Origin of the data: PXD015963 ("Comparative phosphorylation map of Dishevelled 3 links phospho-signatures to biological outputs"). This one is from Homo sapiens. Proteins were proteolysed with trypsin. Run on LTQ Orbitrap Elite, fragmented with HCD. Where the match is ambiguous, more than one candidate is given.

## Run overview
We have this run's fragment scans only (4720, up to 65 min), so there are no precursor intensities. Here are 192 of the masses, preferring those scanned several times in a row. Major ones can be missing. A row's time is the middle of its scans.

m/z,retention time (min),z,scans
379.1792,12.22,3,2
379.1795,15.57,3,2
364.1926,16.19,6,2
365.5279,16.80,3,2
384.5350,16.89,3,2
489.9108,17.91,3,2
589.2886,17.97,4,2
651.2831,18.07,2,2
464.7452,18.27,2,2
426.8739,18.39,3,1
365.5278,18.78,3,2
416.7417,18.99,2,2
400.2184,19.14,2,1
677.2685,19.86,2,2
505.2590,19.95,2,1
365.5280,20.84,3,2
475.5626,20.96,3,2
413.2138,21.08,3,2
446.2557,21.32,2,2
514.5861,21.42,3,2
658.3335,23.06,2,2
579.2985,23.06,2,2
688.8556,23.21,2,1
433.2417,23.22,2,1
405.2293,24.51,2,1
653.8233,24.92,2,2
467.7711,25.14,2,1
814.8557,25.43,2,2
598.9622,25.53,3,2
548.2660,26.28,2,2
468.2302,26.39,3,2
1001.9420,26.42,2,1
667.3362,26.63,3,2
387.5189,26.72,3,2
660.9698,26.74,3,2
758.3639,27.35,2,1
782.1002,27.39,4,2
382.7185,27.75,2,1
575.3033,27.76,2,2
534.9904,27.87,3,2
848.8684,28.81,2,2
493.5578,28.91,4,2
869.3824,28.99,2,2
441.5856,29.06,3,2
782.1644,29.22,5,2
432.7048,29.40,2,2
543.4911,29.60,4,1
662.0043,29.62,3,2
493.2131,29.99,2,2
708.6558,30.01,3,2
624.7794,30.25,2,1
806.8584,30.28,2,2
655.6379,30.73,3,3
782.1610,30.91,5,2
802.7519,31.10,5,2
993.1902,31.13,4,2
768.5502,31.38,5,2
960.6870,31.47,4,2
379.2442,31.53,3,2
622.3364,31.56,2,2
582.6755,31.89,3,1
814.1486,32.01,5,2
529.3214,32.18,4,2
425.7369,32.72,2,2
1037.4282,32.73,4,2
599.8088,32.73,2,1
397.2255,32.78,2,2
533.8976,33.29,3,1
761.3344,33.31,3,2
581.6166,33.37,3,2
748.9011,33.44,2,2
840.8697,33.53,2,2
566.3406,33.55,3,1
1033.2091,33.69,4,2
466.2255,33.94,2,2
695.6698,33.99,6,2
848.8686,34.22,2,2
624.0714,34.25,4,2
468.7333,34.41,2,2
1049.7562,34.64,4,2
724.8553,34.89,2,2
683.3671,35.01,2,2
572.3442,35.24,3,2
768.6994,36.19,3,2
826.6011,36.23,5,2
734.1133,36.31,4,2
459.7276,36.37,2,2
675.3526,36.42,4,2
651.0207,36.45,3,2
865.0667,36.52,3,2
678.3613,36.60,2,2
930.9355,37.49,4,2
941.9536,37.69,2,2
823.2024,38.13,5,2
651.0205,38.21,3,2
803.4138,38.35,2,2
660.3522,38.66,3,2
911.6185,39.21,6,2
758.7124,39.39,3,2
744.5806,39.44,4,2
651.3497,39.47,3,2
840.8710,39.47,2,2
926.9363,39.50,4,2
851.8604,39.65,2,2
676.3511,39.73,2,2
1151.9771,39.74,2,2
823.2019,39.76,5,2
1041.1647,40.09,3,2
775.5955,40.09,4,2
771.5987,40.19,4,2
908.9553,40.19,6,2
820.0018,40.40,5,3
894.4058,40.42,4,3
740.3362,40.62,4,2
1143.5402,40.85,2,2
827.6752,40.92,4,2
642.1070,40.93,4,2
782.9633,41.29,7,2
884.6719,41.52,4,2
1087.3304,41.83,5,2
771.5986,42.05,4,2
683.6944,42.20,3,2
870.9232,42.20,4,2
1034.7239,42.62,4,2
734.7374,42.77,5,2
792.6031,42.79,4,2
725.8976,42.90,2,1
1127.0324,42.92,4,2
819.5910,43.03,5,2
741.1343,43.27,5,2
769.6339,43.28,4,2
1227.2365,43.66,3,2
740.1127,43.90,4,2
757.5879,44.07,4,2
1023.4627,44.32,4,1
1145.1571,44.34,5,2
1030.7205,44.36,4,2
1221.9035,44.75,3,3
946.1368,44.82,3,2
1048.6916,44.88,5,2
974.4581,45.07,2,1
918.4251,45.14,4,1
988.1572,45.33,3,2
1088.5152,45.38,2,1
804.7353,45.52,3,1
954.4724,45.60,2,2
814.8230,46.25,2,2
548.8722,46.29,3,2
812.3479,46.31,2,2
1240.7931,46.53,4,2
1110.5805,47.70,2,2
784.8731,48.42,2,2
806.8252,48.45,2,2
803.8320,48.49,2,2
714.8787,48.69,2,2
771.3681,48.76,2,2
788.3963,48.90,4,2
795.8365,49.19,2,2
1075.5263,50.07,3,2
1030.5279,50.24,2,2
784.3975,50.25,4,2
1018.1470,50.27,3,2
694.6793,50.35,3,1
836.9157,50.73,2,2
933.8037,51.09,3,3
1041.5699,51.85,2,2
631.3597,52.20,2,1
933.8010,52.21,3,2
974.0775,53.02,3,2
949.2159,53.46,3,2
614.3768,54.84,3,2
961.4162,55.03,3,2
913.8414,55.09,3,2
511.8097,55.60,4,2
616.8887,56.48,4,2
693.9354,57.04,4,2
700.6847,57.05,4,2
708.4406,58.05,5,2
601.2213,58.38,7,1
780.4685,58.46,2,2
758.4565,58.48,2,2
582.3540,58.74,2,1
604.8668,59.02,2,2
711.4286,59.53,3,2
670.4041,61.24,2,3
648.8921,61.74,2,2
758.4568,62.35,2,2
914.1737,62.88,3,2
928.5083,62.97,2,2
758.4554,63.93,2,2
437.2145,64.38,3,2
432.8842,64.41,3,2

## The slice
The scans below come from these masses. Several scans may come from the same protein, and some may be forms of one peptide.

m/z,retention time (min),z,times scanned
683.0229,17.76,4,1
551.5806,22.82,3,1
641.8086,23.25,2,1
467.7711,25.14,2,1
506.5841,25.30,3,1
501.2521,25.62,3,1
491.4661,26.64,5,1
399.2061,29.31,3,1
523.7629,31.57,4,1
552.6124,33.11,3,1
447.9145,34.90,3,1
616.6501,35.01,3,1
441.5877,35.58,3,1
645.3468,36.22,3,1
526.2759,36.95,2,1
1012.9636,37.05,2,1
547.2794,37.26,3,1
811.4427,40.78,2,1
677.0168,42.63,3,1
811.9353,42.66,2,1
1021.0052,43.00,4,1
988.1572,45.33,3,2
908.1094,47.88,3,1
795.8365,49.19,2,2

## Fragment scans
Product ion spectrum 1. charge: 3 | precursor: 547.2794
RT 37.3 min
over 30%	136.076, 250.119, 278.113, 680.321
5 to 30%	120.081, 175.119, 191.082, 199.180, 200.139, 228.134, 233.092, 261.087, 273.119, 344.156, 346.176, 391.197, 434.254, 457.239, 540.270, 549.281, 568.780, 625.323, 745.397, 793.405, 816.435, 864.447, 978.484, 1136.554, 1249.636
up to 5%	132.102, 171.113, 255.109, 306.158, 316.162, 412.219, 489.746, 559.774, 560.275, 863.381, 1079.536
Best match: YNILGTNAIMDKMR
Match confidence: 99%
Fragment assignments: immonium Y at 136.08 | b2 at 278.11 | y5 at 680.32 | a2 at 250.12 | y6 at 793.41 | y10 at 1136.55 | y10++ at 568.78 | int NI-CO at 200.14 | y11++ at 625.32 | y7 at 864.45 | y8 at 978.48 | y4 at 549.28 | b2-NH3 at 261.09 | y3 at 434.25 | int GTNA at 344.16 | int NI at 228.13 | y11 at 1249.64 | y9++ at 540.27 | int GTN at 273.12 | y1 at 175.12 | b3 at 391.20 | int LG at 171.11 | y8++ at 489.75 | y2 at 306.16 | y10-H2O++ isotope at 560.28 | y10-H2O++ at 559.77 | y9 at 1079.54 | int GTN-H2O at 255.11

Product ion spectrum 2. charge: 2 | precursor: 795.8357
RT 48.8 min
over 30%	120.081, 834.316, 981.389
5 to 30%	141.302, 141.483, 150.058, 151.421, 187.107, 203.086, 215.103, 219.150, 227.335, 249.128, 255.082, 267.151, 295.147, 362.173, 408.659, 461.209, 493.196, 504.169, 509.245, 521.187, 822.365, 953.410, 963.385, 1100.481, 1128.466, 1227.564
Best match: MAM[+15.9949]GNPSEFFVDVM
Match confidence: 80%
Competing matches: M[+15.9949]AMGNPSEFFVDVM (confidence 20%)
Positional isomers that this scan does not fully resolve.
Fragment assignments for the first candidate: immonium F at 120.08 | b9 at 981.39 | b8 at 834.32 | int VD at 215.10 | int VD-CO at 187.11 | y1 at 150.06 | b5 at 521.19 | int FVD at 362.17 | y2 at 249.13 | int FFVD at 509.25 | int FF at 295.15 | a5 at 493.20 | int FF-CO at 267.15 | b2 at 203.09

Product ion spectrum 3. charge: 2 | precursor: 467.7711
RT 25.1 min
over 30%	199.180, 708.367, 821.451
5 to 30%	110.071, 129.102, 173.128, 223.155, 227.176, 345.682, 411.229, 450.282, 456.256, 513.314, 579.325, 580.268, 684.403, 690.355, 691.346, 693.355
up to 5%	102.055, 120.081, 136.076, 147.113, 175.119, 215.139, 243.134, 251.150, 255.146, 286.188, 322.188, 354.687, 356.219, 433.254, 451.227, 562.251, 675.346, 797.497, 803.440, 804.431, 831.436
Best match: ILEEFRK
Match confidence: 75%
Fragment assignments: y5 at 708.37 | y6 at 821.45 | a2 at 199.18 | y4 at 579.33 | b2 at 227.18 | y1-H2O at 129.10 | y6++ at 411.23 | y3 at 450.28 | y5-H2O at 690.36 | y5-H2O++ at 345.68 | y5-NH3 at 691.35 | int LE at 243.13 | int LE-CO at 215.14 | y6-NH3 at 804.43 | immonium F at 120.08 | y6-H2O at 803.44 | y1 at 147.11 | immonium E at 102.06 | y2-NH3 at 286.19 | y5++ at 354.69 | y3-NH3 at 433.25 | b3 at 356.22

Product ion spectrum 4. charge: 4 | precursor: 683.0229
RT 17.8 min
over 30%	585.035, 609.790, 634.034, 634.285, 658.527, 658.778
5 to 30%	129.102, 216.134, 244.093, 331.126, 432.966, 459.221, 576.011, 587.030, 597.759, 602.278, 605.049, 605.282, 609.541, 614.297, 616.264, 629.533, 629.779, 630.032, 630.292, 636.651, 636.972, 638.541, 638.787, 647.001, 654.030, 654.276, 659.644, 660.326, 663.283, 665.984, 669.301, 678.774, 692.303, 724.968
Best match: unknown

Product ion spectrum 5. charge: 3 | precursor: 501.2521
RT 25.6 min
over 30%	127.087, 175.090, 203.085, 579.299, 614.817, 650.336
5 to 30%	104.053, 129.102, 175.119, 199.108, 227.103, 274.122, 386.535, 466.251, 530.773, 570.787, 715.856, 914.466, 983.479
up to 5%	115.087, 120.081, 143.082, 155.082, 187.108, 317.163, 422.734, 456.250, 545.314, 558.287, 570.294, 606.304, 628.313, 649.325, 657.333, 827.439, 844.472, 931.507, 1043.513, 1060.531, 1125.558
Best match: AMAAPESGLEVRDR
Match confidence: 99%
Fragment assignments: y10++ at 579.30 | y12++ at 650.34 | a2 at 175.09 | b2 at 203.09 | y11++ at 614.82 | b3 at 274.12 | y1 at 175.12 | y8++ at 466.25 | y10-NH3++ at 570.79 | y9++ at 530.77 | int PE-CO at 199.11 | immonium M at 104.05 | y8-NH3 at 914.47 | int PE at 227.10 | y13++ at 715.86 | int AA-CO at 115.09 | y9-NH3 at 1043.51 | y10-H2O++ at 570.29 | y9 at 1060.53 | y4 at 545.31 | y11-NH3++ at 606.30 | int AA at 143.08 | y7-NH3 at 827.44 | y5-NH3 at 657.33 | y7++ at 422.73

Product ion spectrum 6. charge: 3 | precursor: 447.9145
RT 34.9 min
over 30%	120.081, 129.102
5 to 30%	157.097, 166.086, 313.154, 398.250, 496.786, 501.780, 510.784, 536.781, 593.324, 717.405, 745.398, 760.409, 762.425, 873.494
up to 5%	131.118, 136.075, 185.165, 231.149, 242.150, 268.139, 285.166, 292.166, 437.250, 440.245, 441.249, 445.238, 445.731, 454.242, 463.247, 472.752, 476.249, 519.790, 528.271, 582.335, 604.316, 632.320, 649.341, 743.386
Best match: GVLQRPSYKFF
Match confidence: 99%
Fragment assignments: a2 at 129.10 | immonium F at 120.08 | y2 at 313.15 | b2 at 157.10 | y9++ at 593.32 | y1 at 166.09 | y8++ at 536.78 | int LQR at 398.25 | immonium Y at 136.08 | int YK at 292.17 | y8-NH3++ at 528.27 | y3 at 441.25 | int PSYK at 476.25 | int LQ at 242.15 | y7++ at 472.75 | int QR at 285.17 | y4 at 604.32

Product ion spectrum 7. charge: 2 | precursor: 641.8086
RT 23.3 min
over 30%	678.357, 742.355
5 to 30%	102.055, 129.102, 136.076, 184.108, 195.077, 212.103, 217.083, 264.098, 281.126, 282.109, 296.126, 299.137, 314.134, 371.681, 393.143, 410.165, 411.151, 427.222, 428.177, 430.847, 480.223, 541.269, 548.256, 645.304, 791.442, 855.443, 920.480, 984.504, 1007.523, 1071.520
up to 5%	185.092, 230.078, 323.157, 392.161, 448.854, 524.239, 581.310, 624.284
Best match: NPSELPPPM[+15.9949]ER
Match confidence: 98%
Fragment assignments: y6 at 742.36 | y6-CH4SO at 678.36 | b4 at 428.18 | b4-H2O at 410.17 | b2 at 212.10 | y5 at 645.30 | y6++ at 371.68 | y7 at 855.44 | int PSE at 314.13 | b4-NH3 at 411.15 | y9 at 1071.52 | y7-CH4SO at 791.44 | b2-NH3 at 195.08 | y9-CH4SO at 1007.52 | a2 at 184.11 | b3-H2O at 281.13 | b3-NH3 at 282.11 | y4 at 548.26 | int PSE-H2O at 296.13 | immonium E at 102.06 | int SE at 217.08 | b3 at 299.14 | int PSEL at 427.22 | b5 at 541.27 | y5++ at 323.16 | b5-NH3 at 524.24 | y5-CH4SO at 581.31 | int PS at 185.09

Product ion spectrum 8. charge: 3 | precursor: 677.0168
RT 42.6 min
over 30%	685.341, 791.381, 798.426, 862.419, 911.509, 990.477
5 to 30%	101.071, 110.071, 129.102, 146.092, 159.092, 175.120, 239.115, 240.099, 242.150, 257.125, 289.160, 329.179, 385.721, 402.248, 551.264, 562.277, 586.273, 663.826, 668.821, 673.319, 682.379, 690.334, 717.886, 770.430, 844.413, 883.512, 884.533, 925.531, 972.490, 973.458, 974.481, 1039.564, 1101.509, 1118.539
Best match: AGRWDVLIQQATQC[+57.0215]LNR
Match confidence: 99%
Fragment assignments: b7 at 798.43 | y6 at 791.38 | y7 at 862.42 | b6 at 685.34 | b8 at 911.51 | y8 at 990.48 | a2 at 101.07 | y9 at 1118.54 | y5 at 690.33 | b5 at 586.27 | y4 at 562.28 | y9-NH3 at 1101.51 | b9 at 1039.56 | immonium W at 159.09 | a8 at 883.51 | a7 at 770.43 | y1 at 175.12 | y8-NH3 at 973.46 | y7-H2O at 844.41 | int IQ at 242.15 | int QQ at 257.13 | y9-NH3++ at 551.26 | y3 at 402.25 | y2 at 289.16

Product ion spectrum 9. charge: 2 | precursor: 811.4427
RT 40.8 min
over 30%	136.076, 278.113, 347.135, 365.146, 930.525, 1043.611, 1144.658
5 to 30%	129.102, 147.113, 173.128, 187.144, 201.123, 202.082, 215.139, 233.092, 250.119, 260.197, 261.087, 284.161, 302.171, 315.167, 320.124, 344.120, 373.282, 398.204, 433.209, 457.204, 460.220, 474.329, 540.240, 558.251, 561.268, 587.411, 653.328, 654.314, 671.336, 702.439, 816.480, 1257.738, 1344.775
Best match: YNSLTINNDITLLK
Match confidence: 99%
Fragment assignments: immonium Y at 136.08 | b2 at 278.11 | y10 at 1144.66 | y8 at 930.53 | b3 at 365.15 | b3-H2O at 347.14 | y9 at 1043.61 | y4 at 474.33 | y12 at 1344.78 | a2 at 250.12 | y2 at 260.20 | b2-NH3 at 261.09 | y1 at 147.11 | y11 at 1257.74 | int SL-CO at 173.13 | int NS at 202.08 | y7 at 816.48 | int LT-CO at 187.14 | int NND at 344.12 | y5 at 587.41 | y3 at 373.28 | int INND at 457.20 | int LT at 215.14 | int SLT at 302.17 | b4-H2O at 460.22 | int SL at 201.12 | int SLT-H2O at 284.16 | b5-H2O at 561.27 | y1-H2O at 129.10 | y6 at 702.44 | int NSL at 315.17

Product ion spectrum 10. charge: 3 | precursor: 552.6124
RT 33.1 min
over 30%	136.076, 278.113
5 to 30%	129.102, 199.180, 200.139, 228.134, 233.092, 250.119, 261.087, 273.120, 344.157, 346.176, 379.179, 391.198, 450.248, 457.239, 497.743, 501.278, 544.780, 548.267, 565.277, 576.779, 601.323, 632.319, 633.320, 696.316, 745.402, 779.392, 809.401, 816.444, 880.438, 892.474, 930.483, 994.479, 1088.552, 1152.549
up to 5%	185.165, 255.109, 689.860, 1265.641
Relative to scan 1, the neutral mass is about 16.00 Da heavier. Shared peaks include scan 1's b2 and b3. Moved by the same mass: scan 1's y3 to 450.25, y4 to 565.28, y5 to 696.32, y6 to 809.40, y7 to 880.44.
Best match: YNILGTNAIMDKM[+15.9949]R
Match confidence: 99%
Fragment assignments: immonium Y at 136.08 | b2 at 278.11 | y5 at 696.32 | y11++ at 633.32 | y10++ at 576.78 | y5-CH4SO at 632.32 | y6 at 809.40 | int NI-CO at 200.14 | a2 at 250.12 | b2-NH3 at 261.09 | int GTNA at 344.16 | y10 at 1152.55 | y6-CH4SO at 745.40 | int NI at 228.13 | y10-CH4SO++ at 544.78 | y7 at 880.44 | y10-CH4SO at 1088.55 | int GTN at 273.12 | y4 at 565.28 | y3 at 450.25 | b3 at 391.20 | y8++ at 497.74 | y8 at 994.48 | y7-CH4SO at 816.44 | y9++ at 548.27 | y8-CH4SO at 930.48 | y11-CH4SO++ at 601.32 | y4-CH4SO at 501.28 | int GTN-H2O at 255.11 | y12++ at 689.86 | y11 at 1265.64

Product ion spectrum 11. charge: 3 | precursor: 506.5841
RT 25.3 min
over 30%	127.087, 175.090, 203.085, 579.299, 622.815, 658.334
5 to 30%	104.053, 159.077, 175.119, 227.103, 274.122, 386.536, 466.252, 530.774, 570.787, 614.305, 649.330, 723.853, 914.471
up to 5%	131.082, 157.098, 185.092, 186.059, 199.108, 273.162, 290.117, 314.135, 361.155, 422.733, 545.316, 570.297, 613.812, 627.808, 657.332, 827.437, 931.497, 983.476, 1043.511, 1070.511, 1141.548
Best match: AMASPESGLEVRDR
Match confidence: 99%
Fragment assignments: y12++ at 658.33 | y10++ at 579.30 | a2 at 175.09 | y11++ at 622.82 | b2 at 203.09 | y8++ at 466.25 | y1 at 175.12 | y9++ at 530.77 | b3 at 274.12 | y12-H2O++ at 649.33 | y10-NH3++ at 570.79 | y13++ at 723.85 | int PE at 227.10 | immonium M at 104.05 | y8-NH3 at 914.47 | int AS at 159.08 | y11-NH3++ at 614.31 | int PE-CO at 199.11 | y9-NH3 at 1043.51 | int SPE at 314.14 | y8 at 931.50 | y10-H2O++ at 570.30 | int AS-CO at 131.08 | y11-H2O++ at 613.81 | y7-NH3 at 827.44 | y5-NH3 at 657.33 | int SP-CO at 157.10 | b4 at 361.16 | y4 at 545.32 | int MAS at 290.12 | y4++ at 273.16 | int SP at 185.09 | y7++ at 422.73

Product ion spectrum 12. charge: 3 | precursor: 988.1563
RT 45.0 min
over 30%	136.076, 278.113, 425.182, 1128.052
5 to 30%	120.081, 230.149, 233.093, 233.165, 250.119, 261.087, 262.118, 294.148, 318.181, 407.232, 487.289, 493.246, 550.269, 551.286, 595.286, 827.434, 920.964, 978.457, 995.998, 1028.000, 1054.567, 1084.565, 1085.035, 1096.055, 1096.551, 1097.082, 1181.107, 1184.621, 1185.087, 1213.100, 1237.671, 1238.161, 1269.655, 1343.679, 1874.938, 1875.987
Best match: HHFLGIC[+57.0215]IVGQSNDRGDGGIYIGSIM[+15.9949]K picked at isotope +2
Match confidence: 90%
Fragment assignments: immonium Y at 136.08 | y2 at 294.15 | y5 at 551.29 | immonium F at 120.08 | y5-CH4SO at 487.29 | y25++ at 1343.68 | y7 at 827.43 | y10 at 1054.57 | y22++ at 1185.09 | int FLG at 318.18 | y2-CH4SO at 230.15 | y3 at 407.23

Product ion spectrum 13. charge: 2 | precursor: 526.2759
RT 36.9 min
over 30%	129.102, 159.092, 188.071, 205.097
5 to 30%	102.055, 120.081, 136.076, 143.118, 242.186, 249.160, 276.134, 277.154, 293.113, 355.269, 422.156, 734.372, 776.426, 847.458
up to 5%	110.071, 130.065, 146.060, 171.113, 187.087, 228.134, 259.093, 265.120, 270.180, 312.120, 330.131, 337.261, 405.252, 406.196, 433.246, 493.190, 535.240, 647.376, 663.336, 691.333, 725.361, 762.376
Best match: LKIYEEAW
Match confidence: 98%
Fragment assignments: y1 at 205.10 | immonium W at 159.09 | y2 at 276.13 | b2 at 242.19 | immonium Y at 136.08 | b7 at 847.46 | int YEE at 422.16 | b3 at 355.27 | immonium E at 102.06 | b6 at 776.43 | int YEEA at 493.19 | int EEA at 330.13 | int IYE at 406.20 | b5 at 647.38 | int IYEE at 535.24 | y1-H2O at 187.09 | int KIY at 405.25 | b3-H2O at 337.26 | int EEA-H2O at 312.12

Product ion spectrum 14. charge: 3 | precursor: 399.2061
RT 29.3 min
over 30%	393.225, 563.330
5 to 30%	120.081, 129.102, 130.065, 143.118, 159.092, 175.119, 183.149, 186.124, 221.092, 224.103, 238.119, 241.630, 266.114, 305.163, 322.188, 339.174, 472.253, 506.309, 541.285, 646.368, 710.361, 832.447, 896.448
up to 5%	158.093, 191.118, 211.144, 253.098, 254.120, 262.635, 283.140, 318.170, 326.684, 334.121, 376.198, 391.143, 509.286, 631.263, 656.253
Best match: NGKWM[+15.9949]GIAFR
Match confidence: 99%
Fragment assignments: y3 at 393.23 | y5 at 563.33 | y1 at 175.12 | y2 at 322.19 | immonium W at 159.09 | y4 at 506.31 | y6 at 710.36 | y7-CH4SO at 832.45 | y6-CH4SO at 646.37 | immonium F at 120.08 | int GK at 186.12 | y7 at 896.45 | y9++ at 541.29 | y2-NH3 at 305.16 | y1-NH3 at 158.09 | int WM[+15.9949]G at 391.14 | y9-CH4SO++ at 509.29 | int WM[+15.9949] at 334.12 | y3-NH3 at 376.20 | b3-NH3 at 283.14

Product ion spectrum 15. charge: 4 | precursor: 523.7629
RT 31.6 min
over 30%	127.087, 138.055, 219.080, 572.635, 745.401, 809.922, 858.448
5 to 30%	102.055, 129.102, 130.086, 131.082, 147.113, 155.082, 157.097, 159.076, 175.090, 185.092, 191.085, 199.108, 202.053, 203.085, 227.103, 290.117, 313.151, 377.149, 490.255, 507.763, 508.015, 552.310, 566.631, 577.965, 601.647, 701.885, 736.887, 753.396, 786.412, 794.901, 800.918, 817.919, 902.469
Best match: AM[+15.9949]ASPESGLEVRDRMWLK
Match confidence: 90%
Fragment assignments: y12++ at 745.40 | y14+++ at 572.64 | y13++ at 809.92 | y14++ at 858.45 | b2 at 219.08 | b2-CH4SO at 155.08 | int PE-CO at 199.11 | int AS-CO at 131.08 | int AS at 159.08 | y11++ at 701.89 | int PE at 227.10 | immonium E at 102.06 | y1-H2O at 129.10 | y13-H2O++ at 800.92 | prec-CH4SO++++ at 507.76 | int SP-CO at 157.10 | b3 at 290.12 | y12-NH3++ at 736.89 | b4 at 377.15 | y1 at 147.11 | y8++ at 552.31 | b4-CH4SO at 313.15 | prec-CH4SO++++ isotope at 508.02 | int SP at 185.09 | y1-NH3 at 130.09 | a2 at 191.09 | y15+++ at 601.65

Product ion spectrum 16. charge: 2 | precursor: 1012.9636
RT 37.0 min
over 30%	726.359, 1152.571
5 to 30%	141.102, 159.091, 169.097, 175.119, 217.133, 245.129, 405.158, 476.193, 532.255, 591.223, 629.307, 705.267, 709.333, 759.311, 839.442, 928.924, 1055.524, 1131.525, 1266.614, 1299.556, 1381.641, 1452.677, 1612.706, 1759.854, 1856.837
Best match: PAPFC[+57.0215]ADNPSELPPPMER
Match confidence: 99%
Fragment assignments: y6 at 726.36 | y10 at 1152.57 | y5 at 629.31 | y11 at 1266.61 | int PFC[+57.0215]AD at 591.22 | y14 at 1612.71 | b2 at 169.10 | y12 at 1381.64 | y13 at 1452.68 | int PFC[+57.0215] at 405.16 | y7 at 839.44 | int PFC[+57.0215]ADN at 705.27 | int PF-CO at 217.13 | y9 at 1055.52 | y16 at 1856.84 | int PF at 245.13 | y4 at 532.26 | b7 at 759.31 | b12 at 1299.56 | y16++ at 928.92 | y6-NH3 at 709.33 | y1 at 175.12 | int APFC[+57.0215] at 476.19 | a2 at 141.10

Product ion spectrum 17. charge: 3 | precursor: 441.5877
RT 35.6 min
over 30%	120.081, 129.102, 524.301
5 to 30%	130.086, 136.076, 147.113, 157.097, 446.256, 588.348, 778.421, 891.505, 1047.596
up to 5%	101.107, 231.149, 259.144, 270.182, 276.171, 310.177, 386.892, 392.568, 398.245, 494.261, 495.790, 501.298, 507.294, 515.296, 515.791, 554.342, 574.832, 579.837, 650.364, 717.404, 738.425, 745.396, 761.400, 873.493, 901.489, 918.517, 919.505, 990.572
Best match: FKGVLQRPSYK
Match confidence: 90%
Fragment assignments: y1-H2O at 129.10 | immonium F at 120.08 | y9++ at 524.30 | y10++ at 588.35 | y7 at 891.51 | y7++ at 446.26 | y6 at 778.42 | y1 at 147.11 | y1-NH3 at 130.09 | immonium Y at 136.08 | int GV at 157.10 | y9 at 1047.60 | y7-H2O at 873.49 | y4 at 494.26 | y5 at 650.36 | b2 at 276.17 | y8++ at 495.79 | y10+++ at 392.57 | y10-NH3++ at 579.84 | y2 at 310.18 | y9-NH3++ at 515.79 | b2-NH3 at 259.14 | y9-H2O++ at 515.30 | y6-NH3 at 761.40 | y8 at 990.57 | int GVL at 270.18 | immonium K at 101.11 | b9++ at 507.29

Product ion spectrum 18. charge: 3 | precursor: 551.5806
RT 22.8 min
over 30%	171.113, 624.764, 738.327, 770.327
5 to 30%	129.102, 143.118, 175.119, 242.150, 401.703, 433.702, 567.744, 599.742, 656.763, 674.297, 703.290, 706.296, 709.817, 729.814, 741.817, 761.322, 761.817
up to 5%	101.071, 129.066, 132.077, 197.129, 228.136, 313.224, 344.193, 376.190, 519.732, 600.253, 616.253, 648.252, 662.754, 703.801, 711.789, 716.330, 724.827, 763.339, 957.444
Best match: IGAVNC[+57.0215]GDDRM[+15.9949]LC[+57.0215]R
Match confidence: 99%
Fragment assignments: y13-CH4SO++ at 738.33 | y13++ at 770.33 | b2 at 171.11 | y10-CH4SO++ at 624.76 | y10++ at 656.76 | y12++ at 741.82 | y12-CH4SO++ at 709.82 | b3 at 242.15 | y11++ at 706.30 | y11-CH4SO++ at 674.30 | a2 at 143.12 | y6++ at 433.70 | y13-NH3++ at 761.82 | y1 at 175.12 | y6-CH4SO++ at 401.70 | y9-CH4SO++ at 567.74 | y9++ at 599.74 | y13-H2O++ at 761.32 | y5++ at 376.19 | y10-NH3++ at 648.25 | int GA-CO at 101.07 | y8++ at 519.73 | y5-CH4SO++ at 344.19 | int GAV at 228.14 | int GA at 129.07

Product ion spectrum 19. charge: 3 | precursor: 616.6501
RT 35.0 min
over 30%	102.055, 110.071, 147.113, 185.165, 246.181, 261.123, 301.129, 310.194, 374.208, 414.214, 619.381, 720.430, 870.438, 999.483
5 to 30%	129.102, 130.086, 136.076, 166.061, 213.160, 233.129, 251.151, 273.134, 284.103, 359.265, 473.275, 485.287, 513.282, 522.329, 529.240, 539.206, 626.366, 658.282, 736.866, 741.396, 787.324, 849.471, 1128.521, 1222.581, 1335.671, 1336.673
Best match: VIYHLDEEETPYLVK
Match confidence: 99%
Fragment assignments: a2 at 185.17 | y5 at 619.38 | immonium E at 102.06 | int YH at 301.13 | int PYL at 374.21 | y1 at 147.11 | int PY at 261.12 | y2 at 246.18 | int IYH at 414.21 | y6 at 720.43 | y5++ at 310.19 | immonium H at 110.07 | b8 at 999.48 | b7 at 870.44 | y3 at 359.27 | b2 at 213.16 | int PY-CO at 233.13 | b4 at 513.28 | b6 at 741.40 | immonium Y at 136.08 | y1-H2O at 129.10 | b9 at 1128.52 | int YHLD at 529.24 | y4 at 522.33 | y7 at 849.47 | int YH-CO at 273.13 | y1-NH3 at 130.09 | y12++ at 736.87 | int PYLV at 473.28 | b5 at 626.37 | y11 isotope at 1336.67 | y11 at 1335.67 | y10 at 1222.58 | a4 at 485.29 | int HL at 251.15

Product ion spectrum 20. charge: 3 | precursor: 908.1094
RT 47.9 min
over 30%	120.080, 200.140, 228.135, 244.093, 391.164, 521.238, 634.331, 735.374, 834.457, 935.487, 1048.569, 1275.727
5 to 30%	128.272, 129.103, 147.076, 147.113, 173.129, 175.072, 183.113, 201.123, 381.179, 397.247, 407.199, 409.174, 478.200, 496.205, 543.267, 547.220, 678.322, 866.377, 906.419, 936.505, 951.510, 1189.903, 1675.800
Best match: SSSFSSITDSTM[+15.9949]SLNIITVTLNMEK
Match confidence: 90%
Fragment assignments: y8 at 935.49 | y9 at 1048.57 | y6 at 735.37 | y4 at 521.24 | immonium F at 120.08 | b3-H2O at 244.09 | b4-H2O at 391.16 | int LN-CO at 200.14 | y5 at 634.33 | int LN at 228.14 | b2 at 175.07 | b7-H2O at 678.32 | b4 at 409.17 | y3 at 407.20 | y1-H2O at 129.10 | int SI-CO at 173.13 | b5-H2O at 478.20 | b5 at 496.21 | int SI at 201.12 | int SI-H2O at 183.11 | a2 at 147.08 | a4 at 381.18 | y1 at 147.11

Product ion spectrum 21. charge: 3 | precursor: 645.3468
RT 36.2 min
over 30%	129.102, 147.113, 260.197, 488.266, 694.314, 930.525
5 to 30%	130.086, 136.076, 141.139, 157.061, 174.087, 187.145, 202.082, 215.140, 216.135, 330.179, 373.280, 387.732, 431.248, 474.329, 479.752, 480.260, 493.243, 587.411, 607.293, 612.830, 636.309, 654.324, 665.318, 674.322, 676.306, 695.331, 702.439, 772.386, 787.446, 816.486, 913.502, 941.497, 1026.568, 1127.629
Best match: NSKYNSLTIN[-17.0265]NDITLLK
Match confidence: 40%
Fragment assignments: y1-H2O at 129.10 | y1 at 147.11 | y2 at 260.20 | b6 at 694.31 | a2 at 174.09 | y1-NH3 at 130.09 | y4 at 474.33 | b2 at 202.08 | y8 at 913.50 | y10 at 1127.63 | y3 at 373.28 | y5 at 587.41 | y7 at 816.49 | y6 at 702.44 | b12++ at 674.32 | immonium Y at 136.08 | y9 at 1026.57 | b6-H2O at 676.31 | b4 at 493.24 | int LT at 215.14 | b14-H2O++ at 772.39 | int SK at 216.14 | b12-H2O++ at 665.32 | y3++ at 187.15 | b3 at 330.18 | b5 at 607.29

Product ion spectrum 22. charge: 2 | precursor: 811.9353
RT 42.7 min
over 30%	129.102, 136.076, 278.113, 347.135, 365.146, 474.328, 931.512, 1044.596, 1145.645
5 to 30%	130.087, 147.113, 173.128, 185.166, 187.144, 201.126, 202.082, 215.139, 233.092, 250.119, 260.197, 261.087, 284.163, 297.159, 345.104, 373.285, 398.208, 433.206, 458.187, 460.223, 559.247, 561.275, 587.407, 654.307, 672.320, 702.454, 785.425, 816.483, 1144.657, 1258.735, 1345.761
Relative to scan 9, the neutral mass is about 0.99 Da heavier. Shared peaks include that scan's b2, b3, y1, y2, y3, y4, y5 and y7. Shifted by that mass: that scan's y8 to 931.51, y9 to 1044.60, y10 to 1145.65, y11 to 1258.74, y12 to 1345.76.
Best match: YNSLTIN[+0.9840]NDITLLK
Match confidence: 98%
Fragment assignments: immonium Y at 136.08 | y8 at 931.51 | b2 at 278.11 | y10 at 1145.65 | b3 at 365.15 | b3-H2O at 347.14 | y9 at 1044.60 | y4 at 474.33 | y1-H2O at 129.10 | y12 at 1345.76 | b2-NH3 at 261.09 | y7 at 816.48 | a2 at 250.12 | y1 at 147.11 | y2 at 260.20 | int LT at 215.14 | int NS at 202.08 | int LT-CO at 187.14 | y11 at 1258.74 | int N[+0.9840]ND at 345.10 | int IN[+0.9840]ND at 458.19 | y5 at 587.41 | y3 at 373.29 | b4-H2O at 460.22 | y1-NH3 at 130.09

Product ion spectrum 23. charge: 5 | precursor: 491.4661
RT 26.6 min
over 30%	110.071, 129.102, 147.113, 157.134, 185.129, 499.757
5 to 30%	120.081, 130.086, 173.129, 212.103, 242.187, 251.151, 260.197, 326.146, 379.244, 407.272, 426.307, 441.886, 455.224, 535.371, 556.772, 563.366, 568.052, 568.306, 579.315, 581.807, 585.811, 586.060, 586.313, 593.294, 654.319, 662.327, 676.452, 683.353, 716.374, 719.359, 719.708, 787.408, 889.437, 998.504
Best match: LALKLHPDKNPNNPNAHGDFLK
Match confidence: 99%
Fragment assignments: y1-H2O at 129.10 | a2 at 157.13 | y1 at 147.11 | y9++ at 499.76 | b2 at 185.13 | immonium H at 110.07 | y1-NH3 at 130.09 | y5 at 579.32 | y12++ at 662.33 | int NP at 212.10 | y9 at 998.50 | immonium F at 120.08 | y6 at 716.37 | y16+++ at 593.29 | int LH at 251.15 | y12+++ at 441.89 | y2-H2O at 242.19 | y7 at 787.41 | int NPN at 326.15 | int PDKN at 455.22 | int KLH at 379.24 | b6 at 676.45 | b4 at 426.31 | y2 at 260.20 | y16++ at 889.44

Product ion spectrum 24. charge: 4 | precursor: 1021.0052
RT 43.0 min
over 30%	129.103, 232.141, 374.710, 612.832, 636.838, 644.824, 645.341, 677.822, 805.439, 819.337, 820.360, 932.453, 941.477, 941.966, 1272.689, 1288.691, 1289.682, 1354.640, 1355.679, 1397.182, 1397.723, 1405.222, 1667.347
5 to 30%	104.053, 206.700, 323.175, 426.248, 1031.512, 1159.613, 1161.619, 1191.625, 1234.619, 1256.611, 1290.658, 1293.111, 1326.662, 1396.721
Best match: no confident match

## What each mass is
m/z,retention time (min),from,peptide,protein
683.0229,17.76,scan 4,unlabelled,-
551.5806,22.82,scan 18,IGAVNC[+57.0215]GDDRM[+15.9949]LC[+57.0215]R,DNAJC10
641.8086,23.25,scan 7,NPSELPPPM[+15.9949]ER,DVL3
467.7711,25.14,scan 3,ILEEFRK (uncertain),"NAA15, if the peptide is right"
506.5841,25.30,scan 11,AMASPESGLEVRDR,DVL3
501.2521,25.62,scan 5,AMAAPESGLEVRDR,DVL2
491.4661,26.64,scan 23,LALKLHPDKNPNNPNAHGDFLK,DNAJC10
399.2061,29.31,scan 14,NGKWM[+15.9949]GIAFR,HNRNPUL1
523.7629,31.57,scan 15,AM[+15.9949]ASPESGLEVRDRMWLK,DVL3
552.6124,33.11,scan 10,YNILGTNAIMDKM[+15.9949]R,HNRNPUL1
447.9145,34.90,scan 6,GVLQRPSYKFF,DVL3
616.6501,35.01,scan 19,VIYHLDEEETPYLVK,DVL2
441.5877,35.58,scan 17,FKGVLQRPSYK,DVL3
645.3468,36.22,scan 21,NSKYNSLTIN[-17.0265]NDITLLK (only a guess),"Chymotrypsinogen A (P00766) of Bos taurus, a contaminant, if the peptide is right"
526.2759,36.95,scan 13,LKIYEEAW,NAA15
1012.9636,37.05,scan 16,PAPFC[+57.0215]ADNPSELPPPMER,DVL3
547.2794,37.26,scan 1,YNILGTNAIMDKMR,HNRNPUL1
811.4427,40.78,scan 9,YNSLTINNDITLLK,"Chymotrypsinogen A (P00766) of Bos taurus, a contaminant"
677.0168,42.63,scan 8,AGRWDVLIQQATQC[+57.0215]LNR,HNRNPUL1
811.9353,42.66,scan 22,YNSLTIN[+0.9840]NDITLLK,"Chymotrypsinogen A (P00766) of Bos taurus, a contaminant"
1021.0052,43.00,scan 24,unlabelled,-
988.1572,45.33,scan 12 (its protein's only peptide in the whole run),HHFLGIC[+57.0215]IVGQSNDRGDGGIYIGSIM[+15.9949]K picked at isotope +2,DVL1P1 (rests on one peptide)
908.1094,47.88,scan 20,SSSFSSITDSTM[+15.9949]SLNIITVTLNMEK,DVL3
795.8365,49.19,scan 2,MAM[+15.9949]GNPSEFFVDVM (site uncertain),DVL3 (or a close relative)

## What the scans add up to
- Scans 1, 8, 10 and 14: 3 peptides of Heterogeneous nuclear ribonucleoprotein U-like protein 1 (HNRNPUL1, Q9BUJ2). These scans cover residues 348-357, 450-463 and 474-490 of its 856 residues.
- Scans 2, 6, 7, 11, 15, 16, 17 and 20: 8 peptides of Segment polarity protein dishevelled homolog DVL-3 (DVL3, Q92997). These scans cover residues 33-45, 88-105, 232-256, 418-435 and 703-716 of its 716 residues. 1 of the peptides could also come from a close relative.
- Scans 5 and 19: 2 peptides of Segment polarity protein dishevelled homolog DVL-2 (DVL2, O14641). These scans cover residues 16-30 and 429-442 of its 736 residues.
- Scans 18 and 23: 2 peptides of DnaJ homolog subfamily C member 10 (DNAJC10, Q8IXB1). These scans cover residues 58-79 and 181-194 of its 793 residues.